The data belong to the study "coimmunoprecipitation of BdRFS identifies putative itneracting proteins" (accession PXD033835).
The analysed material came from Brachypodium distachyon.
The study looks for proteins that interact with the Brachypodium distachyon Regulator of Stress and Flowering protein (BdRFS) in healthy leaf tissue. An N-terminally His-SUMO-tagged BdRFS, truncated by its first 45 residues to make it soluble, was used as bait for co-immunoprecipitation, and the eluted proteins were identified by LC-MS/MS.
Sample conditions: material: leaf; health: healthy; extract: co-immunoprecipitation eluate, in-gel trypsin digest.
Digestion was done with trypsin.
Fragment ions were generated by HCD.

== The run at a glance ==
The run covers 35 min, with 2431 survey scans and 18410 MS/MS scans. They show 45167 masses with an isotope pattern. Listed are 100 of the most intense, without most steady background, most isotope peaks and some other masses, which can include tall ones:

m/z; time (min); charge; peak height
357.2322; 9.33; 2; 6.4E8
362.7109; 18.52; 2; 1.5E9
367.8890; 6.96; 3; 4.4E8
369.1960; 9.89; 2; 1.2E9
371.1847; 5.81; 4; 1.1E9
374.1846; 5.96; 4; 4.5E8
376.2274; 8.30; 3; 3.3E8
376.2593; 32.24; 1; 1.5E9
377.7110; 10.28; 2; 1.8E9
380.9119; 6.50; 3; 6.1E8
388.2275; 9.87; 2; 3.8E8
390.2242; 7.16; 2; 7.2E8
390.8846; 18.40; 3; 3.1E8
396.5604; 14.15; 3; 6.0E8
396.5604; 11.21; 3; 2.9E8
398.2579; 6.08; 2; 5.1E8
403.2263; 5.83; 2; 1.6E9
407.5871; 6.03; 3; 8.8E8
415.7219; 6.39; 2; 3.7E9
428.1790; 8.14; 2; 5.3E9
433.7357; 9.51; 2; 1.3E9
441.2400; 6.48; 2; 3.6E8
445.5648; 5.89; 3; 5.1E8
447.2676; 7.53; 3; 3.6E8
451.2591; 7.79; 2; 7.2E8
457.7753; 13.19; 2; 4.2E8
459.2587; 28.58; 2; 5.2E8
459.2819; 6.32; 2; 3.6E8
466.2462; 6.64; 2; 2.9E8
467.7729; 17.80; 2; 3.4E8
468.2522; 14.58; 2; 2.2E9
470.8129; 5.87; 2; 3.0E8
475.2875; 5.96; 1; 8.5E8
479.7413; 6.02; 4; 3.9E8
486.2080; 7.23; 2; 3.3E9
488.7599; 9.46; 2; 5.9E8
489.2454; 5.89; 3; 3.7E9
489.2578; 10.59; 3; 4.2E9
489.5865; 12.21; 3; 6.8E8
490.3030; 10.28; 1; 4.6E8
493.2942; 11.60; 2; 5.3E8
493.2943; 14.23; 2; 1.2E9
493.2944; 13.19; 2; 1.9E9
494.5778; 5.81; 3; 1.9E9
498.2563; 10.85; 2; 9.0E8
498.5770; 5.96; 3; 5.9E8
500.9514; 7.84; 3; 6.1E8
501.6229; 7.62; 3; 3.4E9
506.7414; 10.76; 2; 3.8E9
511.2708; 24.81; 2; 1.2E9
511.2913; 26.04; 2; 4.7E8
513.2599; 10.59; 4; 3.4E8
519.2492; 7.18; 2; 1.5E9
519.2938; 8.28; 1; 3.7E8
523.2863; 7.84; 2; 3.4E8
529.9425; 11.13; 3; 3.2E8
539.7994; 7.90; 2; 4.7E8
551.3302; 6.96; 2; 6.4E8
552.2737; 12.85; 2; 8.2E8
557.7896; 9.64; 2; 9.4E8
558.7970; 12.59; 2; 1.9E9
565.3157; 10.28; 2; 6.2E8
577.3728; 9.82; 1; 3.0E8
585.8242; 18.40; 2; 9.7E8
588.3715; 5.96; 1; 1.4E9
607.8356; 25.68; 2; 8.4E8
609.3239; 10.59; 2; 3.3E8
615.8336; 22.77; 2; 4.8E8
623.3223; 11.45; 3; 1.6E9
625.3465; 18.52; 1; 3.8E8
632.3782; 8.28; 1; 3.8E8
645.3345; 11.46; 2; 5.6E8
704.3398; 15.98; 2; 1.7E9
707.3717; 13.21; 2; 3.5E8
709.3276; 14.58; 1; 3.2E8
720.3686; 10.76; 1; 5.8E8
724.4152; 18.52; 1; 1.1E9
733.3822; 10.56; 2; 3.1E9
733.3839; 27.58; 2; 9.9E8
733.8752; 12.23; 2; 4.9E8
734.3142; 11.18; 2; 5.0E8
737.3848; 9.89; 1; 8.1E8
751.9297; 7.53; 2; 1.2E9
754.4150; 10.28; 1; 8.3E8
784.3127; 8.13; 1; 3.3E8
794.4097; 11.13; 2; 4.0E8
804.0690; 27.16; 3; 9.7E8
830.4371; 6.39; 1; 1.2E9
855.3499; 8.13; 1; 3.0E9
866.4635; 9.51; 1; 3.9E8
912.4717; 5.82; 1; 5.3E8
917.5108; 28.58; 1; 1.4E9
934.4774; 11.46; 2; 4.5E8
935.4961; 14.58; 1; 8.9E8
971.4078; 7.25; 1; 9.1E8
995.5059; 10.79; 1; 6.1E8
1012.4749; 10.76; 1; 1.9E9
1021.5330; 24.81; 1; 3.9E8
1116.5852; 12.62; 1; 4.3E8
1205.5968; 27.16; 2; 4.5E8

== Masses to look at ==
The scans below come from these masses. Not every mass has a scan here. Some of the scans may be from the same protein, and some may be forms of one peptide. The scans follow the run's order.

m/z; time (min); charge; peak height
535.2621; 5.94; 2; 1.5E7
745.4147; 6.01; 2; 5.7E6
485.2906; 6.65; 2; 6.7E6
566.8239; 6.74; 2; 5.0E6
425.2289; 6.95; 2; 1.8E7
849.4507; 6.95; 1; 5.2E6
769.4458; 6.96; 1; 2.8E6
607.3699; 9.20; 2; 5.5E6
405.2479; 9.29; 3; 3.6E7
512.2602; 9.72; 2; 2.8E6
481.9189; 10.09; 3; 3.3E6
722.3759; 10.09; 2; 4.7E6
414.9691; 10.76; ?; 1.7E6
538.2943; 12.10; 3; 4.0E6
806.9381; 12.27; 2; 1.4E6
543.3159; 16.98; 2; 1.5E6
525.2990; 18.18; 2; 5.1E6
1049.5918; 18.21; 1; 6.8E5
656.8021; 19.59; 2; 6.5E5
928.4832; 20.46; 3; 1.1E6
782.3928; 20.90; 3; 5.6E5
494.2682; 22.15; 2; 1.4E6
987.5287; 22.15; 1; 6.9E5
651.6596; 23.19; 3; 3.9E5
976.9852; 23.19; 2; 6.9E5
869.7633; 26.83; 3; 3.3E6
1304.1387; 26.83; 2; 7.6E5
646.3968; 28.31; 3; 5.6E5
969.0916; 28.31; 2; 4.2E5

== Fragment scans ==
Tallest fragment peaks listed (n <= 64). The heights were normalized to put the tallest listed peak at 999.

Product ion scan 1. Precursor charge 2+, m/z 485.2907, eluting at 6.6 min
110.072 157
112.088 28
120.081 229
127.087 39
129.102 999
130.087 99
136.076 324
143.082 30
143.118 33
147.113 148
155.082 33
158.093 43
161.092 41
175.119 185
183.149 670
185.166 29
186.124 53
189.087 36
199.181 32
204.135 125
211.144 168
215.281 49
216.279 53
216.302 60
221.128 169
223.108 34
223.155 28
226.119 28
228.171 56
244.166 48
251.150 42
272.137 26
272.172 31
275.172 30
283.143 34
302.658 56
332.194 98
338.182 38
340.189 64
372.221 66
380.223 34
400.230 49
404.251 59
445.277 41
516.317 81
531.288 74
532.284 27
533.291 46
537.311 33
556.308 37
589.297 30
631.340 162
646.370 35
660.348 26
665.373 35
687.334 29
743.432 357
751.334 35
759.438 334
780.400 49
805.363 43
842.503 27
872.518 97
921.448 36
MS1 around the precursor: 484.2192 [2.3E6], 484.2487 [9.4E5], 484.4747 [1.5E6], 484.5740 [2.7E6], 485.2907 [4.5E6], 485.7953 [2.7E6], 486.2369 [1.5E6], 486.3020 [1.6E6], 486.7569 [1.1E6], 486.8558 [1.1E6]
ID: PIKDALGAGK
Confidence: secure
From: ribose-5-phosphate isomerase (LOC100840549, I1H368)
Ion assignments: 147.113 is y1+ | 204.135 is y2+ | 275.172 is y3+ | 332.194 is y4+ | 445.277 is y5+ | 516.317 is y6+ | 631.340 is y7+ | 759.438 is y8+ | 380.223 is y8++ | 872.518 is y9+ | 211.144 is b2+ | 129.102 is y1-H2O+ | 130.087 is y1-NH3+ | 186.124 is y2-H2O+ | 183.149 is a2+

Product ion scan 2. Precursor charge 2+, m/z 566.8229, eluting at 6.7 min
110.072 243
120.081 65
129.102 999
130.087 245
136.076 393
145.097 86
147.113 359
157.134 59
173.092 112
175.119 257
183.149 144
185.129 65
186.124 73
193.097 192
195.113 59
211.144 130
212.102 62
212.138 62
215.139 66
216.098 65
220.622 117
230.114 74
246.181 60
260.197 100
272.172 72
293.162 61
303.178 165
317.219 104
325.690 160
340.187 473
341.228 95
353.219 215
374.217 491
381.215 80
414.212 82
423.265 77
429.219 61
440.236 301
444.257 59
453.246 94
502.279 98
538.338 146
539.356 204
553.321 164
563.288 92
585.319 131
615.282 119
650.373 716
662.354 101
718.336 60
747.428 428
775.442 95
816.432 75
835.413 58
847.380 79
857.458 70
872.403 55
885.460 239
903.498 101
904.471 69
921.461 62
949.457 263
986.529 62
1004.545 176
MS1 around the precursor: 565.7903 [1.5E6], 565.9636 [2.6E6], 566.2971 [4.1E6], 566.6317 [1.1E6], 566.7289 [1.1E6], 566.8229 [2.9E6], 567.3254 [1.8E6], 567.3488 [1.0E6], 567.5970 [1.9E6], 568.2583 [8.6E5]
ID: KTQIVMDAVK
Confidence: probable
From: Uncharacterized protein (LOC100842383, I1GMY3)
Ion assignments: 147.113 is y1+ | 246.181 is y2+ | 317.219 is y3+ | 563.288 is y5+ | 662.354 is y6+ | 775.442 is y7+ | 903.498 is y8+ | 1004.545 is y9+ | 816.432 is b7+ | 986.529 is b9+ | 129.102 is y1-H2O+ | 130.087 is y1-NH3+ | 212.138 is b2-H2O+

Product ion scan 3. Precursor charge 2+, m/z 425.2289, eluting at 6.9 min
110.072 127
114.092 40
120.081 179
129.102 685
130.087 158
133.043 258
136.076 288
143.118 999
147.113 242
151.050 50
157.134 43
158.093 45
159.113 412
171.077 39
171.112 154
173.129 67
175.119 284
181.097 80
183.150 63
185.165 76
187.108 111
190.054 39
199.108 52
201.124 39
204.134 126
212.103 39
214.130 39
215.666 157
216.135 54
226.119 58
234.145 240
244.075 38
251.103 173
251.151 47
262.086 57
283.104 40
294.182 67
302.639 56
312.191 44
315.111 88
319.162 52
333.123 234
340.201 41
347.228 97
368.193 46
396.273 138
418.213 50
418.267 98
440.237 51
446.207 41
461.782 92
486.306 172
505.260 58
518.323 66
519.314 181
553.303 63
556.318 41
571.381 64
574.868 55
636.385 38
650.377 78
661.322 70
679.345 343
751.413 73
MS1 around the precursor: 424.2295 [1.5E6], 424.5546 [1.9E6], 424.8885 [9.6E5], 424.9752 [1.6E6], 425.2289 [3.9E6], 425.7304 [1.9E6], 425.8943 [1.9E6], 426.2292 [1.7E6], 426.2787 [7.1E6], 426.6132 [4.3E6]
ID: GLC(cam)TAISK
Confidence: secure
From: Malate dehydrogenase (LOC100832550, I1HG64)
Ion assignments: 147.113 is y1+ | 234.145 is y2+ | 347.228 is y3+ | 418.267 is y4+ | 519.314 is y5+ | 679.345 is y6+ | 171.112 is b2+ | 129.102 is y1-H2O+ | 130.087 is y1-NH3+ | 216.135 is y2-H2O+ | 201.124 is y4-NH3++ | 143.118 is a2+ | 315.111 is C(cam)TA-H2O internal | 333.123 is C(cam)TA internal | 446.207 is LC(cam)TA internal | 133.043 is C(cam) immonium

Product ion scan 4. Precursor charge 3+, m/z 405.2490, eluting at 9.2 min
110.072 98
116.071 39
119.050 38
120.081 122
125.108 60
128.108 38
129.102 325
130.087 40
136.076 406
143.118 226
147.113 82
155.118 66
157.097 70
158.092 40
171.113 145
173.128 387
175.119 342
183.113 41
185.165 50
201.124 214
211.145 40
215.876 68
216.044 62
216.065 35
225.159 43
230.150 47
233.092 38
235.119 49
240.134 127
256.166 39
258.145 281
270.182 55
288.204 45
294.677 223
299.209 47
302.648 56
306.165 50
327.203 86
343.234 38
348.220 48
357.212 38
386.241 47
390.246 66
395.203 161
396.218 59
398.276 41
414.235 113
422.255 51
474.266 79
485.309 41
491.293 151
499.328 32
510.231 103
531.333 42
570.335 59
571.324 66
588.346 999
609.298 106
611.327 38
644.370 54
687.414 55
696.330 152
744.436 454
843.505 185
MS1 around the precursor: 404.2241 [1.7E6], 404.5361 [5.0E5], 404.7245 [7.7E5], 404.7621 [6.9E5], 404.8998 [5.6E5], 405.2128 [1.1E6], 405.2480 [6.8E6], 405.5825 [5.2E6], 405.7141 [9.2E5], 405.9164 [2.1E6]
ID: LSGIVGVPTSKR
Confidence: secure
From: ribose-5-phosphate isomerase (LOC100840549, I1H368)
Ion assignments: 175.119 is y1+ | 390.246 is y3+ | 491.293 is y4+ | 588.346 is y5+ | 294.677 is y5++ | 687.414 is y6+ | 744.436 is y7+ | 843.505 is y8+ | 422.255 is y8++ | 201.124 is b2+ | 258.145 is b3+ | 158.092 is y1-NH3+ | 474.266 is y4-NH3+ | 570.335 is y5-H2O+ | 571.324 is y5-NH3+ | 183.113 is b2-H2O+ | 240.134 is b3-H2O+ | 173.128 is a2+ | 230.150 is a3+ | 129.102 is VG-CO internal | 143.118 is GI-CO internal | 157.097 is VG internal | 171.113 is GI internal | 256.166 is VGV internal | 270.182 is GIV internal | 327.203 is GIVG internal | 357.212 is SGIV internal | 414.235 is PTSK internal

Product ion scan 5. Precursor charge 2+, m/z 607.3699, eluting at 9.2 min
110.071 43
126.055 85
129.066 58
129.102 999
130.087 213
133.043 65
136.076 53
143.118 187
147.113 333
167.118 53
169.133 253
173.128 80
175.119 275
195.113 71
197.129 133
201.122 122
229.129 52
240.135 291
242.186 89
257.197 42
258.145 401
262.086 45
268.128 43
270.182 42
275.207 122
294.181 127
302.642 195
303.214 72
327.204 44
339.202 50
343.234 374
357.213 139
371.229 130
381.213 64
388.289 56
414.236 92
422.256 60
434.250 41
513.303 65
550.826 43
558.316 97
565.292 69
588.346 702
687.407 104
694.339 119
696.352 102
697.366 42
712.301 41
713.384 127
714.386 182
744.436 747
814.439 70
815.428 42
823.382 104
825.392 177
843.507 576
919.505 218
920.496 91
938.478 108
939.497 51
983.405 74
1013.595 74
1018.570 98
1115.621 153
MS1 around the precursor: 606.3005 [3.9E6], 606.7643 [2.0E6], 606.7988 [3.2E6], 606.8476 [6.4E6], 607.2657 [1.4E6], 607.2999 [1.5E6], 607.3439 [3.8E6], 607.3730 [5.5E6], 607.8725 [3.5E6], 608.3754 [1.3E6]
Same neutral mass as scan 4, at another charge and at about the same time. Shared peaks include that scan's b2+, b3+, y1+, y5+, y7+, y8+ and y8++.
ID: LSGIVGVPTSKR
Confidence: secure
From: ribose-5-phosphate isomerase (LOC100840549, I1H368)
Ion assignments: 175.119 is y1+ | 303.214 is y2+ | 588.346 is y5+ | 744.436 is y7+ | 843.507 is y8+ | 422.256 is y8++ | 550.826 is y11++ | 201.122 is b2+ | 258.145 is b3+ | 371.229 is b4+ | 240.135 is b3-H2O+ | 173.128 is a2+ | 343.234 is a4+ | 270.182 is GIV internal | 327.204 is GIVG internal | 357.213 is SGIV internal | 414.236 is PTSK internal

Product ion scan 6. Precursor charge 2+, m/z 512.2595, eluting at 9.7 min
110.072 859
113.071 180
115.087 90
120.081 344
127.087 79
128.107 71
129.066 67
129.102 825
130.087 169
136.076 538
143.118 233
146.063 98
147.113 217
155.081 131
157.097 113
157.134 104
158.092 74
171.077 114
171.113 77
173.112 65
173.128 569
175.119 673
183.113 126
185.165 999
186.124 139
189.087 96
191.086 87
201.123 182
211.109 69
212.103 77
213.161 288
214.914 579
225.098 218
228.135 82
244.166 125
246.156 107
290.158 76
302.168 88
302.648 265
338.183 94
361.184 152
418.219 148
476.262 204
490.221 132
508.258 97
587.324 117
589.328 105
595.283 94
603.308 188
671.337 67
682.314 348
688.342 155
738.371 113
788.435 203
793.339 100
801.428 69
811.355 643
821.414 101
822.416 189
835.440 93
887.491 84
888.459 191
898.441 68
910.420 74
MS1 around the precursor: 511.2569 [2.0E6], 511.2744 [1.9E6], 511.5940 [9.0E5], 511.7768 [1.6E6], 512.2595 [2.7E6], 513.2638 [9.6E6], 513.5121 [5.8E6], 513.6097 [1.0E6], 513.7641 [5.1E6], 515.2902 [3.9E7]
ID: LVESSFADR
Confidence: secure
From: acetylornithine transaminase (LOC100838290, I1HMP4)
Ion assignments: 175.119 is y1+ | 361.184 is y3+ | 508.258 is y4+ | 595.283 is y5+ | 682.314 is y6+ | 811.355 is y7+ | 910.420 is y8+ | 213.161 is b2+ | 158.092 is y1-NH3+ | 793.339 is y7-H2O+ | 185.165 is a2+ | 120.081 is F immonium

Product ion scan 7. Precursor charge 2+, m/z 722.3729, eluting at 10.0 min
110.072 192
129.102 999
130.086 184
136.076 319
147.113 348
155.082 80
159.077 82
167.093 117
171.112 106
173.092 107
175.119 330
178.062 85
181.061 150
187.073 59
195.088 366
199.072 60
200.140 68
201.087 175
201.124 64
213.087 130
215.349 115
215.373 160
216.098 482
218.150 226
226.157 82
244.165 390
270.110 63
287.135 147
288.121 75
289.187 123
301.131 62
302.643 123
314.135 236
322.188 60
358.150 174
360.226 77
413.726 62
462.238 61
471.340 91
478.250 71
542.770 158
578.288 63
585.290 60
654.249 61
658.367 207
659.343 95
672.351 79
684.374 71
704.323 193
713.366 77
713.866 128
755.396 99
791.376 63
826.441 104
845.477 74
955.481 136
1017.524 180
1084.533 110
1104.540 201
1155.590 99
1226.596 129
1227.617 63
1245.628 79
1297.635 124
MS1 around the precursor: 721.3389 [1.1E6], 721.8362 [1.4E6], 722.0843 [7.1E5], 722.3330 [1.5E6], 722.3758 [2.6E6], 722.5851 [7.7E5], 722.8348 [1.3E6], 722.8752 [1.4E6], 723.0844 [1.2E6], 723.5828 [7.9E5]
ID: RGEEIVAAEEAAAK
Confidence: probable
From: Remorin C-terminal domain-containing protein (LOC100845002, I1I574)
Ion assignments: 147.113 is y1+ | 218.150 is y2+ | 289.187 is y3+ | 360.226 is y4+ | 585.290 is b5+ | 684.374 is b6+ | 755.396 is b7+ | 826.441 is b8+ | 413.726 is b8++ | 955.481 is b9+ | 478.250 is b9++ | 1084.533 is b10+ | 542.770 is b10++ | 578.288 is b11++ | 1226.596 is b12+ | 1297.635 is b13+ | 129.102 is y1-H2O+ | 130.086 is y1-NH3+ | 200.140 is y2-H2O+ | 201.124 is y2-NH3+ | 713.366 is precursor-H2O++ | 713.866 is precursor-NH3++

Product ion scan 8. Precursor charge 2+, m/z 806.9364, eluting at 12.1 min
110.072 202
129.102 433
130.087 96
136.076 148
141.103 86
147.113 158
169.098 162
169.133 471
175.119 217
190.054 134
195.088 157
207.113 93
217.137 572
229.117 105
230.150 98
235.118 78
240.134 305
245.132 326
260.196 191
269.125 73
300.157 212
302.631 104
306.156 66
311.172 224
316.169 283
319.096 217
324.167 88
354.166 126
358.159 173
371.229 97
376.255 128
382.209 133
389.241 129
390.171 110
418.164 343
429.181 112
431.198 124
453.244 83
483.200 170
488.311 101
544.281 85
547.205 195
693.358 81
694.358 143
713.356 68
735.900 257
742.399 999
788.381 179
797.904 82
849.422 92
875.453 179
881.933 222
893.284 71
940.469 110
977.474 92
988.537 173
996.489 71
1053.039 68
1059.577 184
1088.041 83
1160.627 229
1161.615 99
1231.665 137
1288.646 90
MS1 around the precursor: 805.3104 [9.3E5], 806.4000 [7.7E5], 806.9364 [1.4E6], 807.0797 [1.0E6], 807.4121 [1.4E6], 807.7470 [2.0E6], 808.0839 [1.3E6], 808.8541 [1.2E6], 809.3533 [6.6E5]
ID: AAPAAATALTQDDLKR
Confidence: secure
From: ribose-5-phosphate isomerase (LOC100840549, I1H368)
Ion assignments: 175.119 is y1+ | 875.453 is y7+ | 988.537 is y8+ | 1059.577 is y9+ | 1160.627 is y10+ | 1231.665 is y11+ | 735.900 is y14++ | 240.134 is b3+ | 311.172 is b4+ | 382.209 is b5+ | 453.244 is b6+

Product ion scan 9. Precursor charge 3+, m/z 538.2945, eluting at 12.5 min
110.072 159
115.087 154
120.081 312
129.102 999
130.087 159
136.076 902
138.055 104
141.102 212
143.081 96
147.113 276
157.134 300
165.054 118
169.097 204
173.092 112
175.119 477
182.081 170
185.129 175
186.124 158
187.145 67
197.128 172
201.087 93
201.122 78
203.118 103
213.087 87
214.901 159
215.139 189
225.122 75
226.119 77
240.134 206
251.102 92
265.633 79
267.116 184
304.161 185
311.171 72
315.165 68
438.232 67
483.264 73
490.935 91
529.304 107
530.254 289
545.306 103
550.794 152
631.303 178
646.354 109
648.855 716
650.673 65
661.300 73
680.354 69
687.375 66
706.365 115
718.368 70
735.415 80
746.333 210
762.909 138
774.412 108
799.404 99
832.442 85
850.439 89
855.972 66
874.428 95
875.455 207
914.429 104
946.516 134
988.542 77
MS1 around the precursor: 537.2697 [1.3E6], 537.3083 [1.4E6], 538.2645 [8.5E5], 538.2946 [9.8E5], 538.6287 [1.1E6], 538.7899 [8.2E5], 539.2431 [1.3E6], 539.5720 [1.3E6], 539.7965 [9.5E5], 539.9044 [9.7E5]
The same neutral mass as scan 8, at another charge and at about the same time. Recurring here: scan 8's b3+, b4+, y1+, y7+ and y8+.
ID: AAPAAATALTQDDLKR
Confidence: secure
From: ribose-5-phosphate isomerase (LOC100840549, I1H368)
Ion assignments: 175.119 is y1+ | 646.354 is y5+ | 774.412 is y6+ | 875.455 is y7+ | 438.232 is y7++ | 988.542 is y8+ | 687.375 is y13++ | 490.935 is y14+++ | 143.081 is b2+ | 240.134 is b3+ | 311.171 is b4+ | 315.165 is y5-NH3++ | 762.909 is y15-NH3++ | 115.087 is a2+

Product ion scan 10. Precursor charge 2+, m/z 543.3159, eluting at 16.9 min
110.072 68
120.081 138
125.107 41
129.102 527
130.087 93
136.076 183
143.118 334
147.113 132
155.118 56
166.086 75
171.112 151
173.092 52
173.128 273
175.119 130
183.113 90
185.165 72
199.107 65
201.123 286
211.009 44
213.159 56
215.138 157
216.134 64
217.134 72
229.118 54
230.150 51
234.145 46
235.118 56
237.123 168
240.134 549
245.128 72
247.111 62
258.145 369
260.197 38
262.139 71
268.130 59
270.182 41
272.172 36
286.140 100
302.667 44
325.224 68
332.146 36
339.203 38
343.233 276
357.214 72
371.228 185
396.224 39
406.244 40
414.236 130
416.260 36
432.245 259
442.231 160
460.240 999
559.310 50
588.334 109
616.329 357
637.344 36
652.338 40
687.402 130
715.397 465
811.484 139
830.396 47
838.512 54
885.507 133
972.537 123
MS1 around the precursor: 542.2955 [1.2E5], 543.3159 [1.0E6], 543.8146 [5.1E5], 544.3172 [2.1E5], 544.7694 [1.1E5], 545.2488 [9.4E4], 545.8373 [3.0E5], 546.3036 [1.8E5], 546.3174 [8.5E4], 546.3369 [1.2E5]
Against scan 4, the neutral mass is about 128.11 Da lighter. The peaks in common include scan 4's b2+ and b3+. Moved by the same mass: that scan's y5+ to 460.240 (y4+ here), y6+ to 559.310 (y5+ here), y7+ to 616.329 (y6+ here), y8+ to 715.397 (y7+ here).
ID: LSGIVGVPT(fo)SK
Confidence: favoured
Alternative assignments: LSGIVGVPTS(fo)K - outside chance
The peaks do not settle the modification site.
From: ribose-5-phosphate isomerase (LOC100840549, I1H368)
Ion assignments for the leading candidate: 147.113 is y1+ | 234.145 is y2+ | 460.240 is y4+ | 559.310 is y5+ | 616.329 is y6+ | 715.397 is y7+ | 885.507 is y9+ | 972.537 is y10+ | 201.123 is b2+ | 258.145 is b3+ | 371.228 is b4+ | 129.102 is y1-H2O+ | 130.087 is y1-NH3+ | 216.134 is y2-H2O+ | 442.231 is y4-H2O+ | 183.113 is b2-H2O+ | 240.134 is b3-H2O+ | 173.128 is a2+ | 230.150 is a3+ | 343.233 is a4+ | 143.118 is GI-CO internal | 171.112 is GI internal | 185.165 is IV-CO internal | 213.159 is IV internal | 270.182 is GIV internal | 357.214 is SGIV internal

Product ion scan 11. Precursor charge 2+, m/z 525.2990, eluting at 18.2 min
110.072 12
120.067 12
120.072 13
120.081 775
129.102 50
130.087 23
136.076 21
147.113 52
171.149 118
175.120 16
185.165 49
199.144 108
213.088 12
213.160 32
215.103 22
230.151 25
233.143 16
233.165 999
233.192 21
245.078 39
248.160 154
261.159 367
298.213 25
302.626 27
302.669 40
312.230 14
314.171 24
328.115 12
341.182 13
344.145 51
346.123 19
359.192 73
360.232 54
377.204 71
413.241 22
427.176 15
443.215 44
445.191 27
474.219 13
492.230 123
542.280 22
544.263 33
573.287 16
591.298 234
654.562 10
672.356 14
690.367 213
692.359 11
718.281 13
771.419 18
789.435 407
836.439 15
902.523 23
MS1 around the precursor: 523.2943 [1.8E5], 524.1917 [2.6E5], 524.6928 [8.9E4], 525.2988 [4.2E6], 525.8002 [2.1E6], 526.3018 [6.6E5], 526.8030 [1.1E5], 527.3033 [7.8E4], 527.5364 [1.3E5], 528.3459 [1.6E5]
ID: FIVVVDETK
Confidence: secure
From: ribose-5-phosphate isomerase (LOC100840549, I1H368)
Ion assignments: 147.113 is y1+ | 248.160 is y2+ | 377.204 is y3+ | 492.230 is y4+ | 591.298 is y5+ | 690.367 is y6+ | 789.435 is y7+ | 902.523 is y8+ | 261.159 is b2+ | 360.232 is b3+ | 129.102 is y1-H2O+ | 130.087 is y1-NH3+ | 230.151 is y2-H2O+ | 359.192 is y3-H2O+ | 474.219 is y4-H2O+ | 573.287 is y5-H2O+ | 672.356 is y6-H2O+ | 771.419 is y7-H2O+ | 233.165 is a2+ | 171.149 is VV-CO internal | 185.165 is IV-CO internal | 199.144 is VV internal | 213.160 is IV internal | 215.103 is VD internal | 245.078 is DE internal | 298.213 is VVV internal | 312.230 is IVV internal | 314.171 is VVD internal | 328.115 is DET-H2O internal | 344.145 is VDE internal | 346.123 is DET internal | 413.241 is VVVD internal | 443.215 is VVDE internal | 445.191 is VDET internal | 120.081 is F immonium

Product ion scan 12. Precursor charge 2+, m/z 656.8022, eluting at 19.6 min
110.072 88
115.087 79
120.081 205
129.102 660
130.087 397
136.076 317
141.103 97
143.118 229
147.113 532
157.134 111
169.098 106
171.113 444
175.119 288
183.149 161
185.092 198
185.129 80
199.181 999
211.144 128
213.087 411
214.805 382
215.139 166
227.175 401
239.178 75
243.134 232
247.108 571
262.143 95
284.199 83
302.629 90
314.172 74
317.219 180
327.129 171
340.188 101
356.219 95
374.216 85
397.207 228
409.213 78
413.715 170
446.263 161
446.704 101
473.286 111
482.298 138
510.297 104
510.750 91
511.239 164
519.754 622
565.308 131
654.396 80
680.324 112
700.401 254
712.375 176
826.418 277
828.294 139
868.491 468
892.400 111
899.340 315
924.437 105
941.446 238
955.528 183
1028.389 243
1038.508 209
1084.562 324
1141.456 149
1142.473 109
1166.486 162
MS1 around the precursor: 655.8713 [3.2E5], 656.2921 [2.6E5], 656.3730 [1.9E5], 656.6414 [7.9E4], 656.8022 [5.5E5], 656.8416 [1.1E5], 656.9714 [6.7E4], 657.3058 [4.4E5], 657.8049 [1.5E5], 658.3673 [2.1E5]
ID: (pyro)-QYPDNFRFDK
Confidence: secure
From: Ferredoxin--NADP reductase, chloroplastic (LOC100843597, I1GMK0)
Ion assignments: 147.113 is y1+ | 262.143 is y2+ | 409.213 is y3+ | 565.308 is y4+ | 712.375 is y5+ | 826.418 is y6+ | 413.715 is y6++ | 941.446 is y7+ | 1038.508 is y8+ | 519.754 is y8++ | 1166.486 is b9+ | 129.102 is y1-H2O+ | 130.087 is y1-NH3+ | 924.437 is y7-NH3+ | 510.750 is y8-H2O++ | 511.239 is y8-NH3++ | 247.108 is a2+ | 327.129 is PDN internal | 120.081 is F immonium | 136.076 is Y immonium

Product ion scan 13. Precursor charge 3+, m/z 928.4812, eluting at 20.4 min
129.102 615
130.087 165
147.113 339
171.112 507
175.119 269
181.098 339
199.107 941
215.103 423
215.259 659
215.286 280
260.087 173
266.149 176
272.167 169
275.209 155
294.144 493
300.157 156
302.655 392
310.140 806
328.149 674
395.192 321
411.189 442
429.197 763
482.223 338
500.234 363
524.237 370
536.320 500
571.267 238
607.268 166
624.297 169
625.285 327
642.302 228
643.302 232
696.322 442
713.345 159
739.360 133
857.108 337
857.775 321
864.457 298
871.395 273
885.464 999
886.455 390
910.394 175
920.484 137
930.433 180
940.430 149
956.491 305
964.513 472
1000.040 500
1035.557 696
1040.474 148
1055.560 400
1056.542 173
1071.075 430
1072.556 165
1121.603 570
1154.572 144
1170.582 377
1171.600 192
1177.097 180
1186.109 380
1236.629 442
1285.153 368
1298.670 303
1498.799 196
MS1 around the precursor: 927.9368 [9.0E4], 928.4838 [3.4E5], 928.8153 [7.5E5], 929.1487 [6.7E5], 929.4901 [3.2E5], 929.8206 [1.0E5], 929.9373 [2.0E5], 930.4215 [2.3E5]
ID: (ac)-ATPTETAAAASSALTVKDVAPHDFNKK
Confidence: secure
From: 40S ribosomal protein S19 (LOC100831550, I1IIW0)
Ion assignments: 147.113 is y1+ | 275.209 is y2+ | 536.320 is y4+ | 885.464 is y7+ | 956.491 is y8+ | 1055.560 is y9+ | 1170.582 is y10+ | 1298.670 is y11+ | 1498.799 is y13+ | 964.513 is y18++ | 1000.040 is y19++ | 1035.557 is y20++ | 1071.075 is y21++ | 1121.603 is y22++ | 1186.109 is y23++ | 1236.629 is y24++ | 1285.153 is y25++ | 215.103 is b2+ | 643.302 is b6+ | 129.102 is y1-H2O+ | 130.087 is y1-NH3+ | 920.484 is y17-NH3++ | 1177.097 is y23-H2O++ | 294.144 is b3-H2O+ | 395.192 is b4-H2O+ | 524.237 is b5-H2O+ | 625.285 is b6-H2O+ | 696.322 is b7-H2O+ | 171.112 is VA internal | 181.098 is TP-H2O internal | 199.107 is TP internal | 300.157 is TPT internal | 310.140 is PTE-H2O internal | 328.149 is PTE internal | 429.197 is TPTE internal | 500.234 is PTETA internal

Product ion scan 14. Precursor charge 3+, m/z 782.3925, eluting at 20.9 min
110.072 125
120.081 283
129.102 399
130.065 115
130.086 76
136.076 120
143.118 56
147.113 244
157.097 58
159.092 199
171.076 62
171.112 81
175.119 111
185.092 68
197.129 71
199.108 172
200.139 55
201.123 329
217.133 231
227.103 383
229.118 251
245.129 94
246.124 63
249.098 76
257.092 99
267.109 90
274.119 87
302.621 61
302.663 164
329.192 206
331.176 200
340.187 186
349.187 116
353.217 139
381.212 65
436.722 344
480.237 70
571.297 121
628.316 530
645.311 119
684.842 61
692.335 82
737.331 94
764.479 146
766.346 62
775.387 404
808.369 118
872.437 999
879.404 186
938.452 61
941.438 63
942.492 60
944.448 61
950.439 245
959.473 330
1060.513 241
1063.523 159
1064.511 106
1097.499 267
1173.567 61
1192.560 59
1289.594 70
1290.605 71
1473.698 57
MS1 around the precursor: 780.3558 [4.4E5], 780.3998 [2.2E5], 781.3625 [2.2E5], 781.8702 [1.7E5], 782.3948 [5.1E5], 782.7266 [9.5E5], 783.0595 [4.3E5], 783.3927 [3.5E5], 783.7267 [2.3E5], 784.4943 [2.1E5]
ID: VESEKHIDFSLTSPFGGGQPGR
Confidence: probable
From: 30S ribosomal protein S4, chloroplastic (LOC100832267, I1IIB4)
Ion assignments: 175.119 is y1+ | 329.192 is y3+ | 571.297 is y6+ | 628.316 is y7+ | 775.387 is y8+ | 872.437 is y9+ | 436.722 is y9++ | 959.473 is y10+ | 480.237 is y10++ | 1060.513 is y11+ | 229.118 is b2+ | 938.452 is b8+ | 692.335 is b6-H2O+ | 684.842 is b12-H2O++ | 201.123 is a2+ | 157.097 is SP-CO internal | 185.092 is SP internal | 217.133 is PF-CO internal | 245.129 is PF internal | 110.072 is H immonium | 120.081 is F immonium

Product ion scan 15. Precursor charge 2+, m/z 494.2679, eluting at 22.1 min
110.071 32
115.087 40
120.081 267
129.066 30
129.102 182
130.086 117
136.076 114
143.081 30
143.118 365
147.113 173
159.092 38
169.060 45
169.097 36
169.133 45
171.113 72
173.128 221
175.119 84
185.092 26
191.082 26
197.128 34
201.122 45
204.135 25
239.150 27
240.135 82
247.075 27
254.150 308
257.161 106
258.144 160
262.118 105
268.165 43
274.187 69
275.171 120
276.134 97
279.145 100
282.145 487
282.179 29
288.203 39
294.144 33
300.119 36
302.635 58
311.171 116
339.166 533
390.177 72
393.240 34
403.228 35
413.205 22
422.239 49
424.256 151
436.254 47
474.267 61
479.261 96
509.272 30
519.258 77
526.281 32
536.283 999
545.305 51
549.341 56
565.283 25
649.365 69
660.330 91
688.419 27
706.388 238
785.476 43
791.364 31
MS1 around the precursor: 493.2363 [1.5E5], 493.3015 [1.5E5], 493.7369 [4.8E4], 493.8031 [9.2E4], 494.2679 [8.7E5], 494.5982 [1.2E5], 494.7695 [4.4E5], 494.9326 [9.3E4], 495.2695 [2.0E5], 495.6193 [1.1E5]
ID: (pyro)-QGIGIGGFQK
Confidence: secure
From: 40S ribosomal protein S19 (LOC100831550, I1IIW0)
Ion assignments: 147.113 is y1+ | 275.171 is y2+ | 422.239 is y3+ | 479.261 is y4+ | 536.283 is y5+ | 649.365 is y6+ | 706.388 is y7+ | 169.060 is b2+ | 282.145 is b3+ | 339.166 is b4+ | 509.272 is b6+ | 129.102 is y1-H2O+ | 130.086 is y1-NH3+ | 257.161 is y2-H2O+ | 258.144 is y2-NH3+ | 519.258 is y5-NH3+ | 254.150 is a3+ | 311.171 is a4+ | 143.118 is GI-CO internal | 171.113 is GI internal | 262.118 is GGF internal | 276.134 is FQ internal | 390.177 is GGFQ internal | 120.081 is F immonium

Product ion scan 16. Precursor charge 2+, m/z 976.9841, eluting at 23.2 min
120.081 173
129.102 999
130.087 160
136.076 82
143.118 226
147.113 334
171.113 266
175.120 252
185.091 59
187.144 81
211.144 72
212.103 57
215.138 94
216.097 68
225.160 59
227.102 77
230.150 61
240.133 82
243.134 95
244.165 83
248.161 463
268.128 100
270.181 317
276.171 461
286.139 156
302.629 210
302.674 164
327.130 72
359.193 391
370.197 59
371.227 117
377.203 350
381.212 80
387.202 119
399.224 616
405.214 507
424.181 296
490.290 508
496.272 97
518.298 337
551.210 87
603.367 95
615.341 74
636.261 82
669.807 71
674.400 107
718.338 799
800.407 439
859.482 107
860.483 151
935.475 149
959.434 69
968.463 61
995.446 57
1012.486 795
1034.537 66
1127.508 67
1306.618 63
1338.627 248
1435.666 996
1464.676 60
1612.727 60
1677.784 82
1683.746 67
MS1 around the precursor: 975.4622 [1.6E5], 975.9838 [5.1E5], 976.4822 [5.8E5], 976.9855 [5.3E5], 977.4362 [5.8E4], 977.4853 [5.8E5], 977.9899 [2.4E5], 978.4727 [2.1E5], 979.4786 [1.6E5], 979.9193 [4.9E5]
ID: FKELPPNDPDWYYIR
Confidence: secure
From: 40S ribosomal protein S19 (LOC100831550, I1IIW0)
Ion assignments: 175.120 is y1+ | 800.407 is y5+ | 1012.486 is y7+ | 1127.508 is y8+ | 1338.627 is y10+ | 669.807 is y10++ | 1435.666 is y11+ | 718.338 is y11++ | 1677.784 is y13+ | 276.171 is b2+ | 405.214 is b3+ | 518.298 is b4+ | 615.341 is b5+ | 995.446 is y7-NH3+ | 387.202 is b3-H2O+ | 968.463 is precursor-NH3++ | 211.144 is LP internal | 212.103 is PN internal | 215.138 is EL-CO internal | 243.134 is EL internal | 327.130 is PND internal | 371.227 is KEL internal | 424.181 is PPND internal | 636.261 is PPNDPD internal | 120.081 is F immonium | 136.076 is Y immonium

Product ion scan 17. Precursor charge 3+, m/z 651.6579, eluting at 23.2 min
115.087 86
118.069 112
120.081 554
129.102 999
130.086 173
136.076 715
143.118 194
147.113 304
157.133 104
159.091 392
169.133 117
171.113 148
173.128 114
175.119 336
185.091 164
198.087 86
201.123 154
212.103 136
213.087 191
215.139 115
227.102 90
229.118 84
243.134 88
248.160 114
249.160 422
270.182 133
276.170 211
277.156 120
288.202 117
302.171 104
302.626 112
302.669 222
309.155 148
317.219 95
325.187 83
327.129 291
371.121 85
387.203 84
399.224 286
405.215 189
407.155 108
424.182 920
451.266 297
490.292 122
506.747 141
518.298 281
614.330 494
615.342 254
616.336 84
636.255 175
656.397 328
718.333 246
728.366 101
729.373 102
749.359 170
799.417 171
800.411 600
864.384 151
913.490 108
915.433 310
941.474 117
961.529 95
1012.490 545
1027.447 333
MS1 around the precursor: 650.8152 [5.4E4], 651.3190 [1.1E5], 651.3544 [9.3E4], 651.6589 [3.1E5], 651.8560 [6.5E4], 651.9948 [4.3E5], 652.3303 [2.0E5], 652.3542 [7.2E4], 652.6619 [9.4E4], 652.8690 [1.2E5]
Same neutral mass as scan 16, in a different charge state and at about the same time. The peaks in common include scan 16's b2+, b3+, b4+, y1+, y5+, y7+ and y11++.
ID: FKELPPNDPDWYYIR
Confidence: secure
From: 40S ribosomal protein S19 (LOC100831550, I1IIW0)
Ion assignments: 175.119 is y1+ | 288.202 is y2+ | 451.266 is y3+ | 614.330 is y4+ | 800.411 is y5+ | 915.433 is y6+ | 1012.490 is y7+ | 506.747 is y7++ | 718.333 is y11++ | 276.170 is b2+ | 405.215 is b3+ | 518.298 is b4+ | 941.474 is b8+ | 387.203 is b3-H2O+ | 185.091 is DP-CO internal | 212.103 is PN internal | 213.087 is DP internal | 215.139 is EL-CO internal | 243.134 is EL internal | 249.160 is YI-CO internal | 277.156 is YI internal | 309.155 is PPN internal | 327.129 is PND internal | 424.182 is PPND internal | 120.081 is F immonium | 136.076 is Y immonium | 159.091 is W immonium

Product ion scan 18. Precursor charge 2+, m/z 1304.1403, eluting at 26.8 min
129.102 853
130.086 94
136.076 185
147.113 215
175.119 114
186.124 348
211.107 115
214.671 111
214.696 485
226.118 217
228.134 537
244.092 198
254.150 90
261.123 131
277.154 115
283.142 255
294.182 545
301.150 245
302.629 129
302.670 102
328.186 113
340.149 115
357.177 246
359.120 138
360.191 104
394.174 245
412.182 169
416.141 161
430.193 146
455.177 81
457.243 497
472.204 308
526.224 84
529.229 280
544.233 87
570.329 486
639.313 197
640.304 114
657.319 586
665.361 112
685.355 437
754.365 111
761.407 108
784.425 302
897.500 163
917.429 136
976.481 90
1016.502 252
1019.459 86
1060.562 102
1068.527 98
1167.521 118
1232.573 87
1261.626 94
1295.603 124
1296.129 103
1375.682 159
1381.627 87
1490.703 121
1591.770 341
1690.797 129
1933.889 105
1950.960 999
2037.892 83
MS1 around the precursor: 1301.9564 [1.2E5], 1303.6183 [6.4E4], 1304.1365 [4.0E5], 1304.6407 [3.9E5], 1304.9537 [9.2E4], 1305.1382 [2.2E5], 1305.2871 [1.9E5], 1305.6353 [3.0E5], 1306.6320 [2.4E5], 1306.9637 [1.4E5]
ID: LNEDGKPYVTDNSNYIVDLYFK
Confidence: secure
From: ribose-5-phosphate isomerase (LOC100840549, I1H368)
Ion assignments: 147.113 is y1+ | 294.182 is y2+ | 457.243 is y3+ | 570.329 is y4+ | 685.355 is y5+ | 784.425 is y6+ | 897.500 is y7+ | 1060.562 is y8+ | 1261.626 is y10+ | 1375.682 is y11+ | 1490.703 is y12+ | 1591.770 is y13+ | 1950.960 is y16+ | 1068.527 is y18++ | 228.134 is b2+ | 357.177 is b3+ | 472.204 is b4+ | 529.229 is b5+ | 657.319 is b6+ | 754.365 is b7+ | 917.429 is b8+ | 1016.502 is b9+ | 1232.573 is b11+ | 1019.459 is b18++ | 129.102 is y1-H2O+ | 130.086 is y1-NH3+ | 277.154 is y2-NH3+ | 1933.889 is y16-NH3+ | 211.107 is b2-NH3+ | 340.149 is b3-NH3+ | 455.177 is b4-NH3+ | 639.313 is b6-H2O+ | 640.304 is b6-NH3+ | 1295.603 is precursor-NH3++ | 186.124 is GK internal | 244.092 is NE internal | 261.123 is PY internal | 301.150 is DGK internal | 328.186 is IVD internal | 359.120 is NED internal | 360.191 is PYV internal | 416.141 is NEDG internal | 430.193 is EDGK internal | 136.076 is Y immonium

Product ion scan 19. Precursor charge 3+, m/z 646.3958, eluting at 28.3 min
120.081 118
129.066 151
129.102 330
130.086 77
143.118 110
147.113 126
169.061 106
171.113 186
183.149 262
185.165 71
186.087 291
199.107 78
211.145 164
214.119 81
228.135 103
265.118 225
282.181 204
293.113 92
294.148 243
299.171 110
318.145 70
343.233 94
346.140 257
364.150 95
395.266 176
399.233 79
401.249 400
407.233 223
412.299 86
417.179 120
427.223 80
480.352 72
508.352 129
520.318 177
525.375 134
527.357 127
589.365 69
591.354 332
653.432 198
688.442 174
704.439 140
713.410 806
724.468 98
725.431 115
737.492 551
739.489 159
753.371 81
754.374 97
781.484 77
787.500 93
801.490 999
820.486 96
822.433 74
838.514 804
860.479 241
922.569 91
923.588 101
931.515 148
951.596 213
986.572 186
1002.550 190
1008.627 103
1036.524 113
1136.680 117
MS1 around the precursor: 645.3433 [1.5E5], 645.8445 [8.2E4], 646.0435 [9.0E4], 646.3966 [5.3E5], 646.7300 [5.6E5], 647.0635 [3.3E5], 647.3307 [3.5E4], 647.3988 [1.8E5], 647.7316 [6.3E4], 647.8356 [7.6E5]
ID: KVAILGAAGGIGQPLALLM(ox)K
Confidence: secure
From: Malate dehydrogenase (LOC100832550, I1HG64)
Ion assignments: 147.113 is y1+ | 294.148 is y2+ | 407.233 is y3+ | 520.318 is y4+ | 591.354 is y5+ | 704.439 is y6+ | 801.490 is y7+ | 401.249 is y7++ | 986.572 is y9+ | 525.375 is b5+ | 653.432 is b7+ | 724.468 is b8+ | 838.514 is b10+ | 951.596 is b11+ | 1008.627 is b12+ | 1136.680 is b13+ | 129.102 is y1-H2O+ | 130.086 is y1-NH3+ | 343.233 is y3-CH4SO+ | 527.357 is y5-CH4SO+ | 737.492 is y7-CH4SO+ | 922.569 is y9-CH4SO+ | 211.145 is b2-NH3+ | 282.181 is b3-NH3+ | 395.266 is b4-NH3+ | 508.352 is b5-NH3+ | 129.066 is GA internal | 143.118 is VA-CO internal | 171.113 is VA internal | 186.087 is GQ internal | 228.135 is GGI internal | 299.171 is IGQ internal

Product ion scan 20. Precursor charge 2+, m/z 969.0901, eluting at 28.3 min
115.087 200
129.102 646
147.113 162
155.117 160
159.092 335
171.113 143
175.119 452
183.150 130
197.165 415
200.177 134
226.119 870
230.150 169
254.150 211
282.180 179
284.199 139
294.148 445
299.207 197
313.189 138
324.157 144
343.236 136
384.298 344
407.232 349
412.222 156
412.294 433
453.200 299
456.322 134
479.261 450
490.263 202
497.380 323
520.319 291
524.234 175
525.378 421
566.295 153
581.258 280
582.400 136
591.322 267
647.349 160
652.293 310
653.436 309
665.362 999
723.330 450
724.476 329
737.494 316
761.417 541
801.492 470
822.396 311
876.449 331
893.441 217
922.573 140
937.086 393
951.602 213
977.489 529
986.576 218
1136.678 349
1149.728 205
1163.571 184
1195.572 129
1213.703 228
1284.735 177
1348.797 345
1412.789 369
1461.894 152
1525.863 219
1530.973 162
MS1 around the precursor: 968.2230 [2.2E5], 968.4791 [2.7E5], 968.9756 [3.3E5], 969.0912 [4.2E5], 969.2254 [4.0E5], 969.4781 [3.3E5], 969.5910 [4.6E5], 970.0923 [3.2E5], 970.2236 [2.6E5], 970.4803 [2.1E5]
Same neutral mass as scan 19, in a different charge state and at about the same time. The peaks in common include scan 19's b11+, b13+, y1+, y2+, y3+, y4+, y7+ and y9+.
ID: KVAILGAAGGIGQPLALLM(ox)K
Confidence: secure
From: Malate dehydrogenase (LOC100832550, I1HG64)
Ion assignments: 147.113 is y1+ | 294.148 is y2+ | 407.232 is y3+ | 520.319 is y4+ | 801.492 is y7+ | 986.576 is y9+ | 1213.703 is y12+ | 1284.735 is y13+ | 1412.789 is y15+ | 1525.863 is y16+ | 299.207 is b3+ | 412.294 is b4+ | 525.378 is b5+ | 582.400 is b6+ | 653.436 is b7+ | 724.476 is b8+ | 951.602 is b11+ | 1136.678 is b13+ | 129.102 is y1-H2O+ | 230.150 is y2-CH4SO+ | 343.236 is y3-CH4SO+ | 456.322 is y4-CH4SO+ | 737.494 is y7-CH4SO+ | 922.573 is y9-CH4SO+ | 1348.797 is y15-CH4SO+ | 282.180 is b3-NH3+ | 200.177 is a2+ | 384.298 is a4+ | 497.380 is a5+ | 937.086 is precursor-CH4SO++ | 284.199 is VAI internal | 313.189 is LGAA internal

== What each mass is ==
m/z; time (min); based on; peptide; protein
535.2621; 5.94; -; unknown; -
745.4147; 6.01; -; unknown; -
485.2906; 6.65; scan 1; PIKDALGAGK; ribose-5-phosphate isomerase (I1H368)
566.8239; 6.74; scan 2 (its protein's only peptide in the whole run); KTQIVMDAVK; Uncharacterized protein (I1GMY3) (rests on one peptide)
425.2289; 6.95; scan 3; GLC(cam)TAISK; Malate dehydrogenase (I1HG64)
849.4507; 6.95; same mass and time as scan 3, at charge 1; GLC(cam)TAISK; Malate dehydrogenase (I1HG64)
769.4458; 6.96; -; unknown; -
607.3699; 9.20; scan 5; LSGIVGVPTSKR; ribose-5-phosphate isomerase (I1H368)
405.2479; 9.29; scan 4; LSGIVGVPTSKR; ribose-5-phosphate isomerase (I1H368)
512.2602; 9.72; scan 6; LVESSFADR; acetylornithine transaminase (I1HMP4)
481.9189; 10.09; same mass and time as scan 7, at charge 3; RGEEIVAAEEAAAK; Remorin C-terminal domain-containing protein (I1I574)
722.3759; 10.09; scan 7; RGEEIVAAEEAAAK; Remorin C-terminal domain-containing protein (I1I574)
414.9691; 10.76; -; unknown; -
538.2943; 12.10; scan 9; AAPAAATALTQDDLKR; ribose-5-phosphate isomerase (I1H368)
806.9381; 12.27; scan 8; AAPAAATALTQDDLKR; ribose-5-phosphate isomerase (I1H368)
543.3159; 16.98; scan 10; LSGIVGVPT(fo)SK (site uncertain); ribose-5-phosphate isomerase (I1H368)
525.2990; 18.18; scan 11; FIVVVDETK; ribose-5-phosphate isomerase (I1H368)
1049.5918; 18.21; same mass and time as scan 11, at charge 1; FIVVVDETK; ribose-5-phosphate isomerase (I1H368)
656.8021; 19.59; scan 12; (pyro)-QYPDNFRFDK; Ferredoxin--NADP reductase, chloroplastic (I1GMK0)
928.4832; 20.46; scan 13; (ac)-ATPTETAAAASSALTVKDVAPHDFNKK; 40S ribosomal protein S19 (I1IIW0)
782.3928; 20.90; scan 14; VESEKHIDFSLTSPFGGGQPGR; 30S ribosomal protein S4, chloroplastic (I1IIB4)
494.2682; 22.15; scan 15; (pyro)-QGIGIGGFQK; 40S ribosomal protein S19 (I1IIW0)
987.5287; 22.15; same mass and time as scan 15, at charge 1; (pyro)-QGIGIGGFQK; 40S ribosomal protein S19 (I1IIW0)
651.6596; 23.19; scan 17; FKELPPNDPDWYYIR; 40S ribosomal protein S19 (I1IIW0)
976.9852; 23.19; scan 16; FKELPPNDPDWYYIR; 40S ribosomal protein S19 (I1IIW0)
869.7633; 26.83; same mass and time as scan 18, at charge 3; LNEDGKPYVTDNSNYIVDLYFK; ribose-5-phosphate isomerase (I1H368)
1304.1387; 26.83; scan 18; LNEDGKPYVTDNSNYIVDLYFK; ribose-5-phosphate isomerase (I1H368)
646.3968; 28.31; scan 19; KVAILGAAGGIGQPLALLM(ox)K; Malate dehydrogenase (I1HG64)
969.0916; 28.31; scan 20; KVAILGAAGGIGQPLALLM(ox)K; Malate dehydrogenase (I1HG64)

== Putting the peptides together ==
- Scans 1, 4, 5, 8, 9, 10, 11 and 18: 6 peptides of ribose-5-phosphate isomerase (LOC100840549, I1H368). These scans cover residues 38-53, 93-104, 162-170, 213-234 and 236-245 of its 279 residues.
- Scans 3, 19 and 20: 2 peptides of Malate dehydrogenase (LOC100832550, I1HG64). These scans cover residues 29-48 and 126-133 of its 341 residues.
- Scans 13, 15, 16 and 17: 3 peptides of 40S ribosomal protein S19 (LOC100831550, I1IIW0). These scans cover residues 2-28, 53-67 and 79-88 of its 153 residues.